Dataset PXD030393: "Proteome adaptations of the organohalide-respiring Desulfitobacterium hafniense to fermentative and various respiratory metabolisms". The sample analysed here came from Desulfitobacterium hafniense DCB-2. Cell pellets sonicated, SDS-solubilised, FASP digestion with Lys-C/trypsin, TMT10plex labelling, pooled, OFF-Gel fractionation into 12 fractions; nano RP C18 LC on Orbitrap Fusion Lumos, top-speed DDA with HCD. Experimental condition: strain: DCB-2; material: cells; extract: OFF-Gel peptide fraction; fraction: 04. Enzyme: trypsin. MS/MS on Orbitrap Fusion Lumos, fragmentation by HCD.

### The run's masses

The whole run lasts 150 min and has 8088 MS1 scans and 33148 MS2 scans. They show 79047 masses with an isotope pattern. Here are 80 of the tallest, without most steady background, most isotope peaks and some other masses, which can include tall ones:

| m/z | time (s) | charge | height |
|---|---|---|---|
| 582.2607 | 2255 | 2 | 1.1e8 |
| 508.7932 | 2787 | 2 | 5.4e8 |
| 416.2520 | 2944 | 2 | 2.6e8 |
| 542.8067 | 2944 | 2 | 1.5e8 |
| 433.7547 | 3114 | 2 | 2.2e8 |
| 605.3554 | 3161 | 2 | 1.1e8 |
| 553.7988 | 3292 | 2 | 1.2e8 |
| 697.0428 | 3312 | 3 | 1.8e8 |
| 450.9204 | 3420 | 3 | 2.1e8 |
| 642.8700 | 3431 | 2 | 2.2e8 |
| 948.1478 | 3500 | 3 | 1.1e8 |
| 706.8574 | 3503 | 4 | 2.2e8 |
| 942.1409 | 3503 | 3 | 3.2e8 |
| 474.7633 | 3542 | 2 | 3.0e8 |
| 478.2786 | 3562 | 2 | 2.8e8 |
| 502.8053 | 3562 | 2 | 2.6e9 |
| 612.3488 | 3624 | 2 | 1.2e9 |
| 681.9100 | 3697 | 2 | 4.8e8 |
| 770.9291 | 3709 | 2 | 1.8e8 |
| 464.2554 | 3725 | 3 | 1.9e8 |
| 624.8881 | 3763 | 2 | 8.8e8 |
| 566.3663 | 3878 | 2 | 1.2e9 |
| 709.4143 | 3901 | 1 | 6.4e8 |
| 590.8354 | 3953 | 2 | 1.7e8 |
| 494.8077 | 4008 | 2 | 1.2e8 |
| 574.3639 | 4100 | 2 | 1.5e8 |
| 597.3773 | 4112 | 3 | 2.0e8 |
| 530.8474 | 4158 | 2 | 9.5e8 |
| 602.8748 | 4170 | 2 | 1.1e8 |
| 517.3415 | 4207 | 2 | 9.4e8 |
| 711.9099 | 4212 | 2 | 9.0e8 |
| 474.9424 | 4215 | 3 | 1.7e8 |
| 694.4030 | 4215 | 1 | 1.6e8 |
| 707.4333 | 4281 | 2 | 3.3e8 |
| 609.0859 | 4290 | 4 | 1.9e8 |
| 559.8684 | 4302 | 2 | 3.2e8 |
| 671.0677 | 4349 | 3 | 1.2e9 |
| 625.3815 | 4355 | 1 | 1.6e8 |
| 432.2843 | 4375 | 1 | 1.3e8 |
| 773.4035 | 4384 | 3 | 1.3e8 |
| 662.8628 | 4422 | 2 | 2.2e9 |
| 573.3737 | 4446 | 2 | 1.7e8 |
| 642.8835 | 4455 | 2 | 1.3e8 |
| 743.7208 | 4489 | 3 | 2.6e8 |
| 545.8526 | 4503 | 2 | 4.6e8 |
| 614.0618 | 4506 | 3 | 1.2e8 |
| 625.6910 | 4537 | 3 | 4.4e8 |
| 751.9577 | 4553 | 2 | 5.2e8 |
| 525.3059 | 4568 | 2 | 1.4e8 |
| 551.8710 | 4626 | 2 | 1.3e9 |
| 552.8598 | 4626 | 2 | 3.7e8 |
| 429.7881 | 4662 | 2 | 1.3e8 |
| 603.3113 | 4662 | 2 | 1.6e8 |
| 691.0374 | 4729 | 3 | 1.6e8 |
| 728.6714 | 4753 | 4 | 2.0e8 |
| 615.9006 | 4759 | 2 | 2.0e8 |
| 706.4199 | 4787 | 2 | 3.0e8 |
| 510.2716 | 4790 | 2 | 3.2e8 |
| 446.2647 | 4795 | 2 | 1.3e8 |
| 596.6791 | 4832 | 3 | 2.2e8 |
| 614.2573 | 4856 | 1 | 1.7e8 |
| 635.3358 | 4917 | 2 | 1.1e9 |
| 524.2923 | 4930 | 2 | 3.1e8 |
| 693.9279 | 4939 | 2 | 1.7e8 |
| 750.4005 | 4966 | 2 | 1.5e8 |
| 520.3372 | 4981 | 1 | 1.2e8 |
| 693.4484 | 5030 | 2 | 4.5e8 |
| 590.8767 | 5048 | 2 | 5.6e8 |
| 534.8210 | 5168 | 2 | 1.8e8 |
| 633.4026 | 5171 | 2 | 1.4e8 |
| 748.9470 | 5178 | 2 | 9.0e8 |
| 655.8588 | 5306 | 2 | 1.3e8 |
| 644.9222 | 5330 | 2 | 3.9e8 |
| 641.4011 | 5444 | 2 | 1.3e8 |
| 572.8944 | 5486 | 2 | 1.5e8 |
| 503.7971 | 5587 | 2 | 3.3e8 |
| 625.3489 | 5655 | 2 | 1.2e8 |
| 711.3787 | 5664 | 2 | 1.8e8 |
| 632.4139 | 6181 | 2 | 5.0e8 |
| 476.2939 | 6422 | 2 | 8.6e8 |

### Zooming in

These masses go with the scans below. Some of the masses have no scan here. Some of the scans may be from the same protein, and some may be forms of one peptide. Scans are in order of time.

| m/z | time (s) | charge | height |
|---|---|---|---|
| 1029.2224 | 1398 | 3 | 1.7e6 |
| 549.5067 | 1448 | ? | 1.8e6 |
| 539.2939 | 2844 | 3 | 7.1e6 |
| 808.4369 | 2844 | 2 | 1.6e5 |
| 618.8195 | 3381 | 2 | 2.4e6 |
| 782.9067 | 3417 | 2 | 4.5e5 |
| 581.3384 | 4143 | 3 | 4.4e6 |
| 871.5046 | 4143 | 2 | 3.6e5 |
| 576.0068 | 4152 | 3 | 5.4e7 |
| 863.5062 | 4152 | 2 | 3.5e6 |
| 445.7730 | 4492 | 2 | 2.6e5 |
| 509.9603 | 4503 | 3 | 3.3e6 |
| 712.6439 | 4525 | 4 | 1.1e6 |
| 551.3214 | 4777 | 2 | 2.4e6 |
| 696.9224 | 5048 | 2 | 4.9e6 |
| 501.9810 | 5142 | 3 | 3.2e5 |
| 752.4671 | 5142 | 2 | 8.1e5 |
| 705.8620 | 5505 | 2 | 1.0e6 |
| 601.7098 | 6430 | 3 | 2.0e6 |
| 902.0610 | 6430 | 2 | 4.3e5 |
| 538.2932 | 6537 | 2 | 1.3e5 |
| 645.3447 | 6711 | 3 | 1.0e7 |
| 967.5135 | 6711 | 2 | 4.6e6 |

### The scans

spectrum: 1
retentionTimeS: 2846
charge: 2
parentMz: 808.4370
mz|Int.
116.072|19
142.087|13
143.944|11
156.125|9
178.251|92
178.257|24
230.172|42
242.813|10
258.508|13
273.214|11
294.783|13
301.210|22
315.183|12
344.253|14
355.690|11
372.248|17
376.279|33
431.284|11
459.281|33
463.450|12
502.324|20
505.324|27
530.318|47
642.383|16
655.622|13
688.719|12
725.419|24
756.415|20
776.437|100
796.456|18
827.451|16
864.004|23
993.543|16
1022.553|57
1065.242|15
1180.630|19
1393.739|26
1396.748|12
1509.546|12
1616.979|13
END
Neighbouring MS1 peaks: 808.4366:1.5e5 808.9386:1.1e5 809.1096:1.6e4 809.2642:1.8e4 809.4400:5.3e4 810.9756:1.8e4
Match: (tmt)-AASAPEAM(ox)HEK(tmt) (99%)
From: Carbon monoxide dehydrogenase (Dhaf_2798, B8FXA3)
Peak annotations: 376.279 -> y1, 505.324 -> y2, 642.383 -> y3, 301.210 -> b1, 372.248 -> b2, 459.281 -> b3, 530.318 -> b4, 756.415 -> b6, 827.451 -> b7, 725.419 -> y4-64, 796.456 -> y5-64, 1022.553 -> y7-64, 1180.630 -> y9-64, 273.214 -> a1, 344.253 -> a2, 431.284 -> a3, 502.324 -> a4, 776.437 -> parent-64^2, 230.172 -> tag ion

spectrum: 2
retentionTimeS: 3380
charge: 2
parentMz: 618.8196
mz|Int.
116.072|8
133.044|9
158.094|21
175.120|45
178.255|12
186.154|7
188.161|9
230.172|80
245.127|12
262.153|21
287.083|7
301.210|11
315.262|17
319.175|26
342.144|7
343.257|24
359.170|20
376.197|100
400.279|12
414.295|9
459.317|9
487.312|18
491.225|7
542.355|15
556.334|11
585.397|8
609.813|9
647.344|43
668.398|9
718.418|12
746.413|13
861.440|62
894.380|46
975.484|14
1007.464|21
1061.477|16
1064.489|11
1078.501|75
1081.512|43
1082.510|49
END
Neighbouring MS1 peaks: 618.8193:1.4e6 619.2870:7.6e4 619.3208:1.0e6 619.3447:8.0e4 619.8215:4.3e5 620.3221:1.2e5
Match: (tmt)-LGSC(cam)VDNSR (99%)
From: Carbon monoxide dehydrogenase (Dhaf_2798, B8FXA3)
Peak annotations: 175.120 -> y1, 262.153 -> y2, 376.197 -> y3, 491.225 -> y4, 894.380 -> y8, 343.257 -> b1, 400.279 -> b2, 487.312 -> b3, 647.344 -> b4, 746.413 -> b5, 861.440 -> b6, 975.484 -> b7, 158.094 -> y1-17, 245.127 -> y2-17, 359.170 -> y3-17, 315.262 -> a1, 459.317 -> a3, 718.418 -> a5, 609.813 -> parent-18^2, 133.044 -> Imm-C(cam), 230.172 -> tag ion

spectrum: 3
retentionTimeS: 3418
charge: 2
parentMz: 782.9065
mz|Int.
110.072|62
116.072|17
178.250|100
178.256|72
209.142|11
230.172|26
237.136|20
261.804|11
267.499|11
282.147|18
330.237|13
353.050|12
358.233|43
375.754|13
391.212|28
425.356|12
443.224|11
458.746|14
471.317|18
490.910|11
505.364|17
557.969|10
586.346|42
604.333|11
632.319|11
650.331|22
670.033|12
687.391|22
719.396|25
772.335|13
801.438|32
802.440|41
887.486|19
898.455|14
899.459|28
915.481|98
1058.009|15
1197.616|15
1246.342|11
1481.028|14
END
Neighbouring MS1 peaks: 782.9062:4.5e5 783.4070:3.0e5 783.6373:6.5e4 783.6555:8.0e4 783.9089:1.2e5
Match: (tmt)-QLDTNNPPSHVN (99%)
From: 4Fe-4S ferredoxin iron-sulfur binding domain protein (Dhaf_3470, B8FQ27)
Peak annotations: 650.331 -> y6, 358.233 -> b1, 471.317 -> b2, 586.346 -> b3, 687.391 -> b4, 801.438 -> b5, 915.481 -> b6, 632.319 -> y6-18, 898.455 -> b6-17, 330.237 -> a1, 887.486 -> a6, 282.147 -> internal-PPS, 110.072 -> Imm-H, 230.172 -> tag ion

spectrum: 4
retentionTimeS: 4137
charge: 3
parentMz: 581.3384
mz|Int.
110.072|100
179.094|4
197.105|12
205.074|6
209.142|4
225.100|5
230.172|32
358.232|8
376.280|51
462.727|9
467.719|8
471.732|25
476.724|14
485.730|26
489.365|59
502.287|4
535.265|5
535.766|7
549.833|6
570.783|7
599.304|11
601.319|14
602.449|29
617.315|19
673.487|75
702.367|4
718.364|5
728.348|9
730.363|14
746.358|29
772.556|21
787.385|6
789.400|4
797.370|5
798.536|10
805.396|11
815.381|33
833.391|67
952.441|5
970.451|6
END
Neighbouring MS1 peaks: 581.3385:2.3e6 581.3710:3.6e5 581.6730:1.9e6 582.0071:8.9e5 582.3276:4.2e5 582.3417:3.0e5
Match: unidentified

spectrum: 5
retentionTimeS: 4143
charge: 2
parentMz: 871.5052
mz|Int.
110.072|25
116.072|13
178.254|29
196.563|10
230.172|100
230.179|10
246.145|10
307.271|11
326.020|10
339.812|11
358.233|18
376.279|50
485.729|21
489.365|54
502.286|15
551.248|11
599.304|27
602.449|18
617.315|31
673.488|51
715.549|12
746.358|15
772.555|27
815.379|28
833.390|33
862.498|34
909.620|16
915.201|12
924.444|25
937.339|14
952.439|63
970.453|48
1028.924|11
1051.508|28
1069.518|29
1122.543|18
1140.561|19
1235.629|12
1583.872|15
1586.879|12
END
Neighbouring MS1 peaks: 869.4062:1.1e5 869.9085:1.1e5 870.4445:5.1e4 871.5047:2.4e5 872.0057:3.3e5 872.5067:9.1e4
Match: unidentified

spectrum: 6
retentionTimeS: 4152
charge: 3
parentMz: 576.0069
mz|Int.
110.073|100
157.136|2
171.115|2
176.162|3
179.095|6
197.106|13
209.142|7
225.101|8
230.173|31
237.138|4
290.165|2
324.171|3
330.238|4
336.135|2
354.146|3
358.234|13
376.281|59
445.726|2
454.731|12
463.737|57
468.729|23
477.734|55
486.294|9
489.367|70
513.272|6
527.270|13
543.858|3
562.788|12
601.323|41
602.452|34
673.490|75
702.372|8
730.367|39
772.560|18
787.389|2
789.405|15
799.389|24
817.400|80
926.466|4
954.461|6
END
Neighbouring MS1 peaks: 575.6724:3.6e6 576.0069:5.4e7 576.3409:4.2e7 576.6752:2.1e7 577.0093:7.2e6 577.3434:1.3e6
Match: (tmt)-QQDESHVAILK(tmt) (99%)
From: Carbon monoxide dehydrogenase (Dhaf_2798, B8FXA3)
Peak annotations: 376.281 -> y1, 489.367 -> y2, 602.452 -> y3, 673.490 -> y4, 772.560 -> y5, 358.234 -> b1, 486.294 -> b2, 601.323 -> b3, 730.367 -> b4, 817.400 -> b5, 954.461 -> b6, 477.734 -> b6^2, 527.270 -> b7^2, 562.788 -> b8^2, 799.389 -> b5-18, 468.729 -> b6-18^2, 330.238 -> a1, 702.372 -> a4, 789.405 -> a5, 926.466 -> a6, 171.115 -> internal-VA, 197.106 -> internal-SH-28, 209.142 -> internal-HV-28, 225.101 -> internal-SH, 237.138 -> internal-HV, 324.171 -> internal-SHV, 336.135 -> internal-ESH-18, 354.146 -> internal-ESH, 110.073 -> Imm-H, 230.173 -> tag ion

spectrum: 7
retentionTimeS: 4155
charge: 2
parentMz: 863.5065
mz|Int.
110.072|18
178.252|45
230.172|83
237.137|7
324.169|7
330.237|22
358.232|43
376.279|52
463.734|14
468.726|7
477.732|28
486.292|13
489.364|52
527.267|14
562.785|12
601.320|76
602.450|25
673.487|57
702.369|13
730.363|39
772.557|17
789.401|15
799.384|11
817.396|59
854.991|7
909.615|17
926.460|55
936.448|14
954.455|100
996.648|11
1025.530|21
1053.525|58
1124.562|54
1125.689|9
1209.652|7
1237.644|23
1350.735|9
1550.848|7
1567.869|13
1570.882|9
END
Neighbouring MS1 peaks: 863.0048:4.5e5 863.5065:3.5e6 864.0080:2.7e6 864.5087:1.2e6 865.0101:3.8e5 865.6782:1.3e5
Same neutral mass as scan 6, in a different charge state and at about the same time. The peaks in common include that scan's b6^2, b7^2, b8^2, y1, y2, y3, y4 and y5.
Match: (tmt)-QQDESHVAILK(tmt) (99%)
From: Carbon monoxide dehydrogenase (Dhaf_2798, B8FXA3)
Peak annotations: 376.279 -> y1, 489.364 -> y2, 602.450 -> y3, 673.487 -> y4, 772.557 -> y5, 909.615 -> y6, 996.648 -> y7, 1125.689 -> y8, 358.232 -> b1, 486.292 -> b2, 601.320 -> b3, 730.363 -> b4, 817.396 -> b5, 954.455 -> b6, 477.732 -> b6^2, 1053.525 -> b7, 527.267 -> b7^2, 1124.562 -> b8, 562.785 -> b8^2, 1237.644 -> b9, 1350.735 -> b10, 799.384 -> b5-18, 936.448 -> b6-18, 468.726 -> b6-18^2, 330.237 -> a1, 702.369 -> a4, 789.401 -> a5, 926.460 -> a6, 1025.530 -> a7, 1209.652 -> a9, 854.991 -> parent-17^2, 237.137 -> internal-HV, 324.169 -> internal-SHV, 110.072 -> Imm-H, 230.172 -> tag ion

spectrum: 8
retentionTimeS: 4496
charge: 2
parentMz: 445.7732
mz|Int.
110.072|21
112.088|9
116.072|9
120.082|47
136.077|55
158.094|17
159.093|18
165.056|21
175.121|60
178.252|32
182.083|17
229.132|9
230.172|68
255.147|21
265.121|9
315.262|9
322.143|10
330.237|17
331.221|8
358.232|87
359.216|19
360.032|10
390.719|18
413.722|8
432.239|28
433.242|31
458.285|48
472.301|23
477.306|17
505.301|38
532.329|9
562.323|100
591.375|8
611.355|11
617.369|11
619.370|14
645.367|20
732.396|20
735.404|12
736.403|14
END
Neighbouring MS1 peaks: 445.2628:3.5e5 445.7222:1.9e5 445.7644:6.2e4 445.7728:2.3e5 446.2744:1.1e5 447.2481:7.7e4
Match: unknown

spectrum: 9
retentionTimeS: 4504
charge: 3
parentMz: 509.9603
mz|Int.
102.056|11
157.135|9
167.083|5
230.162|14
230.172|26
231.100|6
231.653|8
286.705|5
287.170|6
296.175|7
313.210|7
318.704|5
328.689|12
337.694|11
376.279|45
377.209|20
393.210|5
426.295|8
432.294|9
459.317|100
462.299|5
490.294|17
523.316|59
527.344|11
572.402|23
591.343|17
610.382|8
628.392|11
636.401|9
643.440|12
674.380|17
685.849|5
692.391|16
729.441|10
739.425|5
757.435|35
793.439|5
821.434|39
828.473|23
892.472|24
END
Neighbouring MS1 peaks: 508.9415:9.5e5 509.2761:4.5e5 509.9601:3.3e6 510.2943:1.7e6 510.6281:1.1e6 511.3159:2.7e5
Match: (tmt)-M(ox)ITTEAIM(ox)K(tmt) (99%)
From: Carbon monoxide dehydrogenase (Dhaf_2798, B8FXA3)
Peak annotations: 376.279 -> y1, 523.316 -> y2, 636.401 -> y3, 318.704 -> y3^2, 377.209 -> b1, 490.294 -> b2, 591.343 -> b3, 692.391 -> b4, 821.434 -> b5, 892.472 -> b6, 459.317 -> y2-64, 572.402 -> y3-64, 286.705 -> y3-64^2, 643.440 -> y4-64, 426.295 -> b2-64, 527.344 -> b3-64, 628.392 -> b4-64, 674.380 -> b4-18, 757.435 -> b5-64, 828.473 -> b6-64, 462.299 -> a2, 793.439 -> a5, 231.100 -> internal-TE, 102.056 -> Imm-E, 230.172 -> tag ion

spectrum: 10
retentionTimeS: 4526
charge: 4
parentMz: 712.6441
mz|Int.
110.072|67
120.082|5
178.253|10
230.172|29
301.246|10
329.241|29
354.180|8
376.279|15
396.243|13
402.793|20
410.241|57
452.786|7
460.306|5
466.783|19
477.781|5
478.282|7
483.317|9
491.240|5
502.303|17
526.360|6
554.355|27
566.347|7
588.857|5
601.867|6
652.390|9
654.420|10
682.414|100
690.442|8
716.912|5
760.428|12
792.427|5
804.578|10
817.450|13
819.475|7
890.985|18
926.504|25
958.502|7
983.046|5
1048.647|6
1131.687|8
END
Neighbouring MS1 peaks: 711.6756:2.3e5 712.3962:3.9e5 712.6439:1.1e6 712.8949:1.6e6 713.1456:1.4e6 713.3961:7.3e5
Match: (tmt)-VPGAQHLAFNSETAM(ox)EDAK(tmt)K(tmt) (99%)
From: Carbon monoxide dehydrogenase (Dhaf_2798, B8FXA3)
Peak annotations: 376.279 -> y1, 804.578 -> y3, 402.793 -> y3^2, 460.306 -> y4^2, 1048.647 -> y5, 792.427 -> y10^2, 958.502 -> y13^2, 329.241 -> b1, 483.317 -> b3, 554.355 -> b4, 682.414 -> b5, 819.475 -> b6, 410.241 -> b6^2, 466.783 -> b7^2, 502.303 -> b8^2, 1131.687 -> y6-64, 760.428 -> y10-64^2, 926.504 -> y13-64^2, 301.246 -> a1, 526.360 -> a4, 654.420 -> a5, 354.180 -> internal-PGAQ, 491.240 -> internal-PGAQH, 110.072 -> Imm-H, 120.082 -> Imm-F, 230.172 -> tag ion

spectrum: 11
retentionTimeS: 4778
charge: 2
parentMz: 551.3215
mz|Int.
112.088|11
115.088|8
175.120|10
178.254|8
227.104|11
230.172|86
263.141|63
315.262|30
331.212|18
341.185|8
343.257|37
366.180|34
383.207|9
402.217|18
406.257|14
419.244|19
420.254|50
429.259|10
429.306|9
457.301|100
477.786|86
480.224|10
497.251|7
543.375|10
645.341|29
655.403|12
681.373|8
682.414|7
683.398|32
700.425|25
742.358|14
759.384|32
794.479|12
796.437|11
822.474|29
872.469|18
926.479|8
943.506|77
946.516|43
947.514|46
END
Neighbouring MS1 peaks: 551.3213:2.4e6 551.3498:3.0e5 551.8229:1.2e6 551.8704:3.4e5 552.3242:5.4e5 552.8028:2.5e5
Match: (tmt)-INPERPF (90%)
From: Carbon monoxide dehydrogenase (Dhaf_2798, B8FXA3)
Peak annotations: 263.141 -> y2, 419.244 -> y3, 645.341 -> y5, 759.384 -> y6, 343.257 -> b1, 457.301 -> b2, 683.398 -> b4, 420.254 -> b5^2, 402.217 -> y3-17, 742.358 -> y6-17, 822.474 -> b5-17, 315.262 -> a1, 429.306 -> a2, 655.403 -> a4, 227.104 -> internal-PE, 383.207 -> internal-PER, 497.251 -> internal-NPER, 112.088 -> Imm-R-17, 230.172 -> tag ion

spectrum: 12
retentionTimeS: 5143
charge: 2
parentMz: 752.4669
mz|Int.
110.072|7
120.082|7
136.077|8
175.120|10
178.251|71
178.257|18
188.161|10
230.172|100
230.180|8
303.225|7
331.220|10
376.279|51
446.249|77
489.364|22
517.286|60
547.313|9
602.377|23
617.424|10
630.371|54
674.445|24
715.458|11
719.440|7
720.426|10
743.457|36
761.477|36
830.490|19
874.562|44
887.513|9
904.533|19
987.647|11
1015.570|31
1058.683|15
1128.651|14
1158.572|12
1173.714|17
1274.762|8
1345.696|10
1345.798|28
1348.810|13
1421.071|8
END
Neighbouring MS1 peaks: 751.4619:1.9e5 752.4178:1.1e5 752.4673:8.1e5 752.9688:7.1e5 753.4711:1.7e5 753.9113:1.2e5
Match: (tmt)-TDAILSGQIK(tmt) (99%)
From: Carbon monoxide dehydrogenase (Dhaf_2798, B8FXA3)
Peak annotations: 376.279 -> y1, 489.364 -> y2, 617.424 -> y3, 674.445 -> y4, 761.477 -> y5, 874.562 -> y6, 987.647 -> y7, 1058.683 -> y8, 1173.714 -> y9, 331.220 -> b1, 446.249 -> b2, 517.286 -> b3, 630.371 -> b4, 743.457 -> b5, 830.490 -> b6, 887.513 -> b7, 1015.570 -> b8, 1128.651 -> b9, 303.225 -> a1, 602.377 -> a4, 715.458 -> a5, 230.172 -> tag ion

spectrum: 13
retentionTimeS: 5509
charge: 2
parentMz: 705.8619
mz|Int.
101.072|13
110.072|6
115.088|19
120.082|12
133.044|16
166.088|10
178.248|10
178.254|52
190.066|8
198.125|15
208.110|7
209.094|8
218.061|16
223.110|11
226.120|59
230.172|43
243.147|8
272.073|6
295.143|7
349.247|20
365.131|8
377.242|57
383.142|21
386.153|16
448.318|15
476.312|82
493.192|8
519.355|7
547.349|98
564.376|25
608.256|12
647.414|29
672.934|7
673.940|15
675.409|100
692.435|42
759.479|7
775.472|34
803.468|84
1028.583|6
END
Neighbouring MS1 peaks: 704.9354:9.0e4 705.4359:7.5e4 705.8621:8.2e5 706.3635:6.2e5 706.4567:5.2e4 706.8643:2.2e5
Match: (tmt)-FVAQQPQC(cam)GF (99%)
From: Carbon monoxide dehydrogenase (Dhaf_2798, B8FXA3)
Peak annotations: 166.088 -> y1, 223.110 -> y2, 383.142 -> y3, 608.256 -> y5, 377.242 -> b1, 476.312 -> b2, 547.349 -> b3, 675.409 -> b4, 803.468 -> b5, 1028.583 -> b7, 365.131 -> y3-18, 493.192 -> y4-18, 349.247 -> a1, 448.318 -> a2, 519.355 -> a3, 647.414 -> a4, 775.472 -> a5, 190.066 -> internal-C(cam)G-28, 198.125 -> internal-QP-28, 218.061 -> internal-C(cam)G, 226.120 -> internal-QP, 386.153 -> internal-PQC(cam), 101.072 -> Imm-Q, 120.082 -> Imm-F, 133.044 -> Imm-C(cam), 230.172 -> tag ion

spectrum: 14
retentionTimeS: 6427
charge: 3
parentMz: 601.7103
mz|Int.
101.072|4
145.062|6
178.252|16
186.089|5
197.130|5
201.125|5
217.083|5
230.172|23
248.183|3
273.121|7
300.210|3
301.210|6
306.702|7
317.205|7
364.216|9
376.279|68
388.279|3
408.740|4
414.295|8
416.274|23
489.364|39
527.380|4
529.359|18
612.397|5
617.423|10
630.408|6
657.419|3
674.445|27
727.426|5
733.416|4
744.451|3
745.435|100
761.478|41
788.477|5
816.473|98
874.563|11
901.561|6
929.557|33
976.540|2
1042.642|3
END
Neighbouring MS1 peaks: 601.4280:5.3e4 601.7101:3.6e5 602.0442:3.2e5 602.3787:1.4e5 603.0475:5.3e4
Against scan 12, this peptide measures about 299.19 Da heavier. Shared peaks include that scan's y1, y2, y3, y4, y5 and y6. Moved by the same mass: that scan's b1 to 630.408 (b4 here), b2 to 745.435 (b5 here), b3 to 816.473 (b6 here), b4 to 929.557 (b7 here), b5 to 1042.642 (b8 here).
Match: (tmt)-SVLTDAILSGQIK(tmt) (99%)
From: Carbon monoxide dehydrogenase (Dhaf_2798, B8FXA3)
Peak annotations: 376.279 -> y1, 489.364 -> y2, 617.423 -> y3, 674.445 -> y4, 761.478 -> y5, 874.563 -> y6, 317.205 -> b1, 416.274 -> b2, 529.359 -> b3, 630.408 -> b4, 745.435 -> b5, 816.473 -> b6, 929.557 -> b7, 1042.642 -> b8, 657.419 -> y4-17, 744.451 -> y5-17, 612.397 -> b4-18, 727.426 -> b5-18, 388.279 -> a2, 788.477 -> a6, 901.561 -> a7, 145.062 -> internal-SG, 186.089 -> internal-GQ, 201.125 -> internal-LS, 217.083 -> internal-TD, 273.121 -> internal-SGQ, 101.072 -> Imm-Q, 230.172 -> tag ion

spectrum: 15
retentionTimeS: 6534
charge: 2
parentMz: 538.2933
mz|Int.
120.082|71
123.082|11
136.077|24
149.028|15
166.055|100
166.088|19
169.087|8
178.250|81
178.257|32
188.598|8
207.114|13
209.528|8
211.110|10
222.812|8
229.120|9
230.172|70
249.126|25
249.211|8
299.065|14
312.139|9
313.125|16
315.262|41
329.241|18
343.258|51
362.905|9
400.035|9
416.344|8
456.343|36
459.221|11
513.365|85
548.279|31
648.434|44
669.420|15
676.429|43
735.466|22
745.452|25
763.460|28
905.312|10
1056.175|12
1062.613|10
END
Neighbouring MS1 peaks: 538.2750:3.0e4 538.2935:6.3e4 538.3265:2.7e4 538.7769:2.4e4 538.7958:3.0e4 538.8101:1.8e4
Match: (tmt)-ILGYSFM(ox) (99%)
From: Global transcriptional regulator CodY (codY, B8FRG7)
Peak annotations: 166.055 -> y1, 313.125 -> y2, 343.258 -> b1, 456.343 -> b2, 513.365 -> b3, 676.429 -> b4, 763.460 -> b5, 249.126 -> y2-64, 745.452 -> b5-18, 315.262 -> a1, 648.434 -> a4, 735.466 -> a5, 120.082 -> Imm-F, 136.077 -> Imm-Y, 230.172 -> tag ion

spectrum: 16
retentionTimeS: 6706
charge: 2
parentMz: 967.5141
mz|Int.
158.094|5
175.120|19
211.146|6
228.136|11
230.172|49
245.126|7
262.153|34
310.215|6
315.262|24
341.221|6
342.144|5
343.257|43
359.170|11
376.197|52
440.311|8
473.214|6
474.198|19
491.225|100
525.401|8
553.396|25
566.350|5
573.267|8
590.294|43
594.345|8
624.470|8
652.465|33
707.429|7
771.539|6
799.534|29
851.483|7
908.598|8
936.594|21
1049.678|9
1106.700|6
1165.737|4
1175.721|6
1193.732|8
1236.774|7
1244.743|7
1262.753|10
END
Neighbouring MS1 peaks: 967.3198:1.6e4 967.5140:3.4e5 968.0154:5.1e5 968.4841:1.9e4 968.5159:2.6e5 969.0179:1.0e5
Relative to scan 2, the neutral mass is about 697.39 Da heavier. Shared peaks include scan 2's b1, y1, y2, y3 and y4.
Match: (tmt)-LPLVFHLGSC(triox)VDNSR (90%)
From: Carbon monoxide dehydrogenase (Dhaf_2798, B8FXA3)
Peak annotations: 175.120 -> y1, 262.153 -> y2, 376.197 -> y3, 491.225 -> y4, 590.294 -> y5, 343.257 -> b1, 440.311 -> b2, 553.396 -> b3, 652.465 -> b4, 799.534 -> b5, 936.594 -> b6, 1049.678 -> b7, 1106.700 -> b8, 1193.732 -> b9, 158.094 -> y1-17, 245.126 -> y2-17, 359.170 -> y3-17, 473.214 -> y4-18, 474.198 -> y4-17, 573.267 -> y5-17, 1175.721 -> b9-18, 315.262 -> a1, 525.401 -> a3, 624.470 -> a4, 771.539 -> a5, 908.598 -> a6, 1165.737 -> a9, 211.146 -> internal-PL, 310.215 -> internal-PLV, 594.345 -> internal-PLVFH, 707.429 -> internal-PLVFHL, 230.172 -> tag ion

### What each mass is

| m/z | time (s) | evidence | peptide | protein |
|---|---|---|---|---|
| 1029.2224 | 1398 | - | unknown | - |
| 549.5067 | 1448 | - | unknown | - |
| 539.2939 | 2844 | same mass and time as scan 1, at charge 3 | (tmt)-AASAPEAM(ox)HEK(tmt) | Carbon monoxide dehydrogenase (B8FXA3) |
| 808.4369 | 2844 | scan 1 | (tmt)-AASAPEAM(ox)HEK(tmt) | Carbon monoxide dehydrogenase (B8FXA3) |
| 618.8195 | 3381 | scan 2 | (tmt)-LGSC(cam)VDNSR | Carbon monoxide dehydrogenase (B8FXA3) |
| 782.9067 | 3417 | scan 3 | (tmt)-QLDTNNPPSHVN | 4Fe-4S ferredoxin iron-sulfur binding domain protein (B8FQ27) |
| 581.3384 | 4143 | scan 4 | unknown | - |
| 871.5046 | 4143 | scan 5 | unknown | - |
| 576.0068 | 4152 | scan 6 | (tmt)-QQDESHVAILK(tmt) | Carbon monoxide dehydrogenase (B8FXA3) |
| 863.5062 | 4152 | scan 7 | (tmt)-QQDESHVAILK(tmt) | Carbon monoxide dehydrogenase (B8FXA3) |
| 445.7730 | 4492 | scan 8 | unknown | - |
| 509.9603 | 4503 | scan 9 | (tmt)-M(ox)ITTEAIM(ox)K(tmt) | Carbon monoxide dehydrogenase (B8FXA3) |
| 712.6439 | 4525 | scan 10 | (tmt)-VPGAQHLAFNSETAM(ox)EDAK(tmt)K(tmt) | Carbon monoxide dehydrogenase (B8FXA3) |
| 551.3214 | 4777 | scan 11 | (tmt)-INPERPF | Carbon monoxide dehydrogenase (B8FXA3) |
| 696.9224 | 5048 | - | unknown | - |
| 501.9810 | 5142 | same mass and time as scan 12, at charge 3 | (tmt)-TDAILSGQIK(tmt) | Carbon monoxide dehydrogenase (B8FXA3) |
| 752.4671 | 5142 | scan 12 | (tmt)-TDAILSGQIK(tmt) | Carbon monoxide dehydrogenase (B8FXA3) |
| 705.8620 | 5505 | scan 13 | (tmt)-FVAQQPQC(cam)GF | Carbon monoxide dehydrogenase (B8FXA3) |
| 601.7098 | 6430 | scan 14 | (tmt)-SVLTDAILSGQIK(tmt) | Carbon monoxide dehydrogenase (B8FXA3) |
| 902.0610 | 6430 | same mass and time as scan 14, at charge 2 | (tmt)-SVLTDAILSGQIK(tmt) | Carbon monoxide dehydrogenase (B8FXA3) |
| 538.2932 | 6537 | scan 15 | (tmt)-ILGYSFM(ox) | codY |
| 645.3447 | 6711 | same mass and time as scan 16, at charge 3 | (tmt)-LPLVFHLGSC(triox)VDNSR | Carbon monoxide dehydrogenase (B8FXA3) |
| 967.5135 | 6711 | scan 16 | (tmt)-LPLVFHLGSC(triox)VDNSR | Carbon monoxide dehydrogenase (B8FXA3) |

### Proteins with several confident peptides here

- Scans 1, 2, 6, 7, 9, 10, 11, 12, 13, 14 and 16: 10 peptides of Carbon monoxide dehydrogenase (Dhaf_2798, B8FXA3). These scans cover residues 52-61, 370-398, 440-459, 473-483, 539-553 and 575-585 of its 672 residues.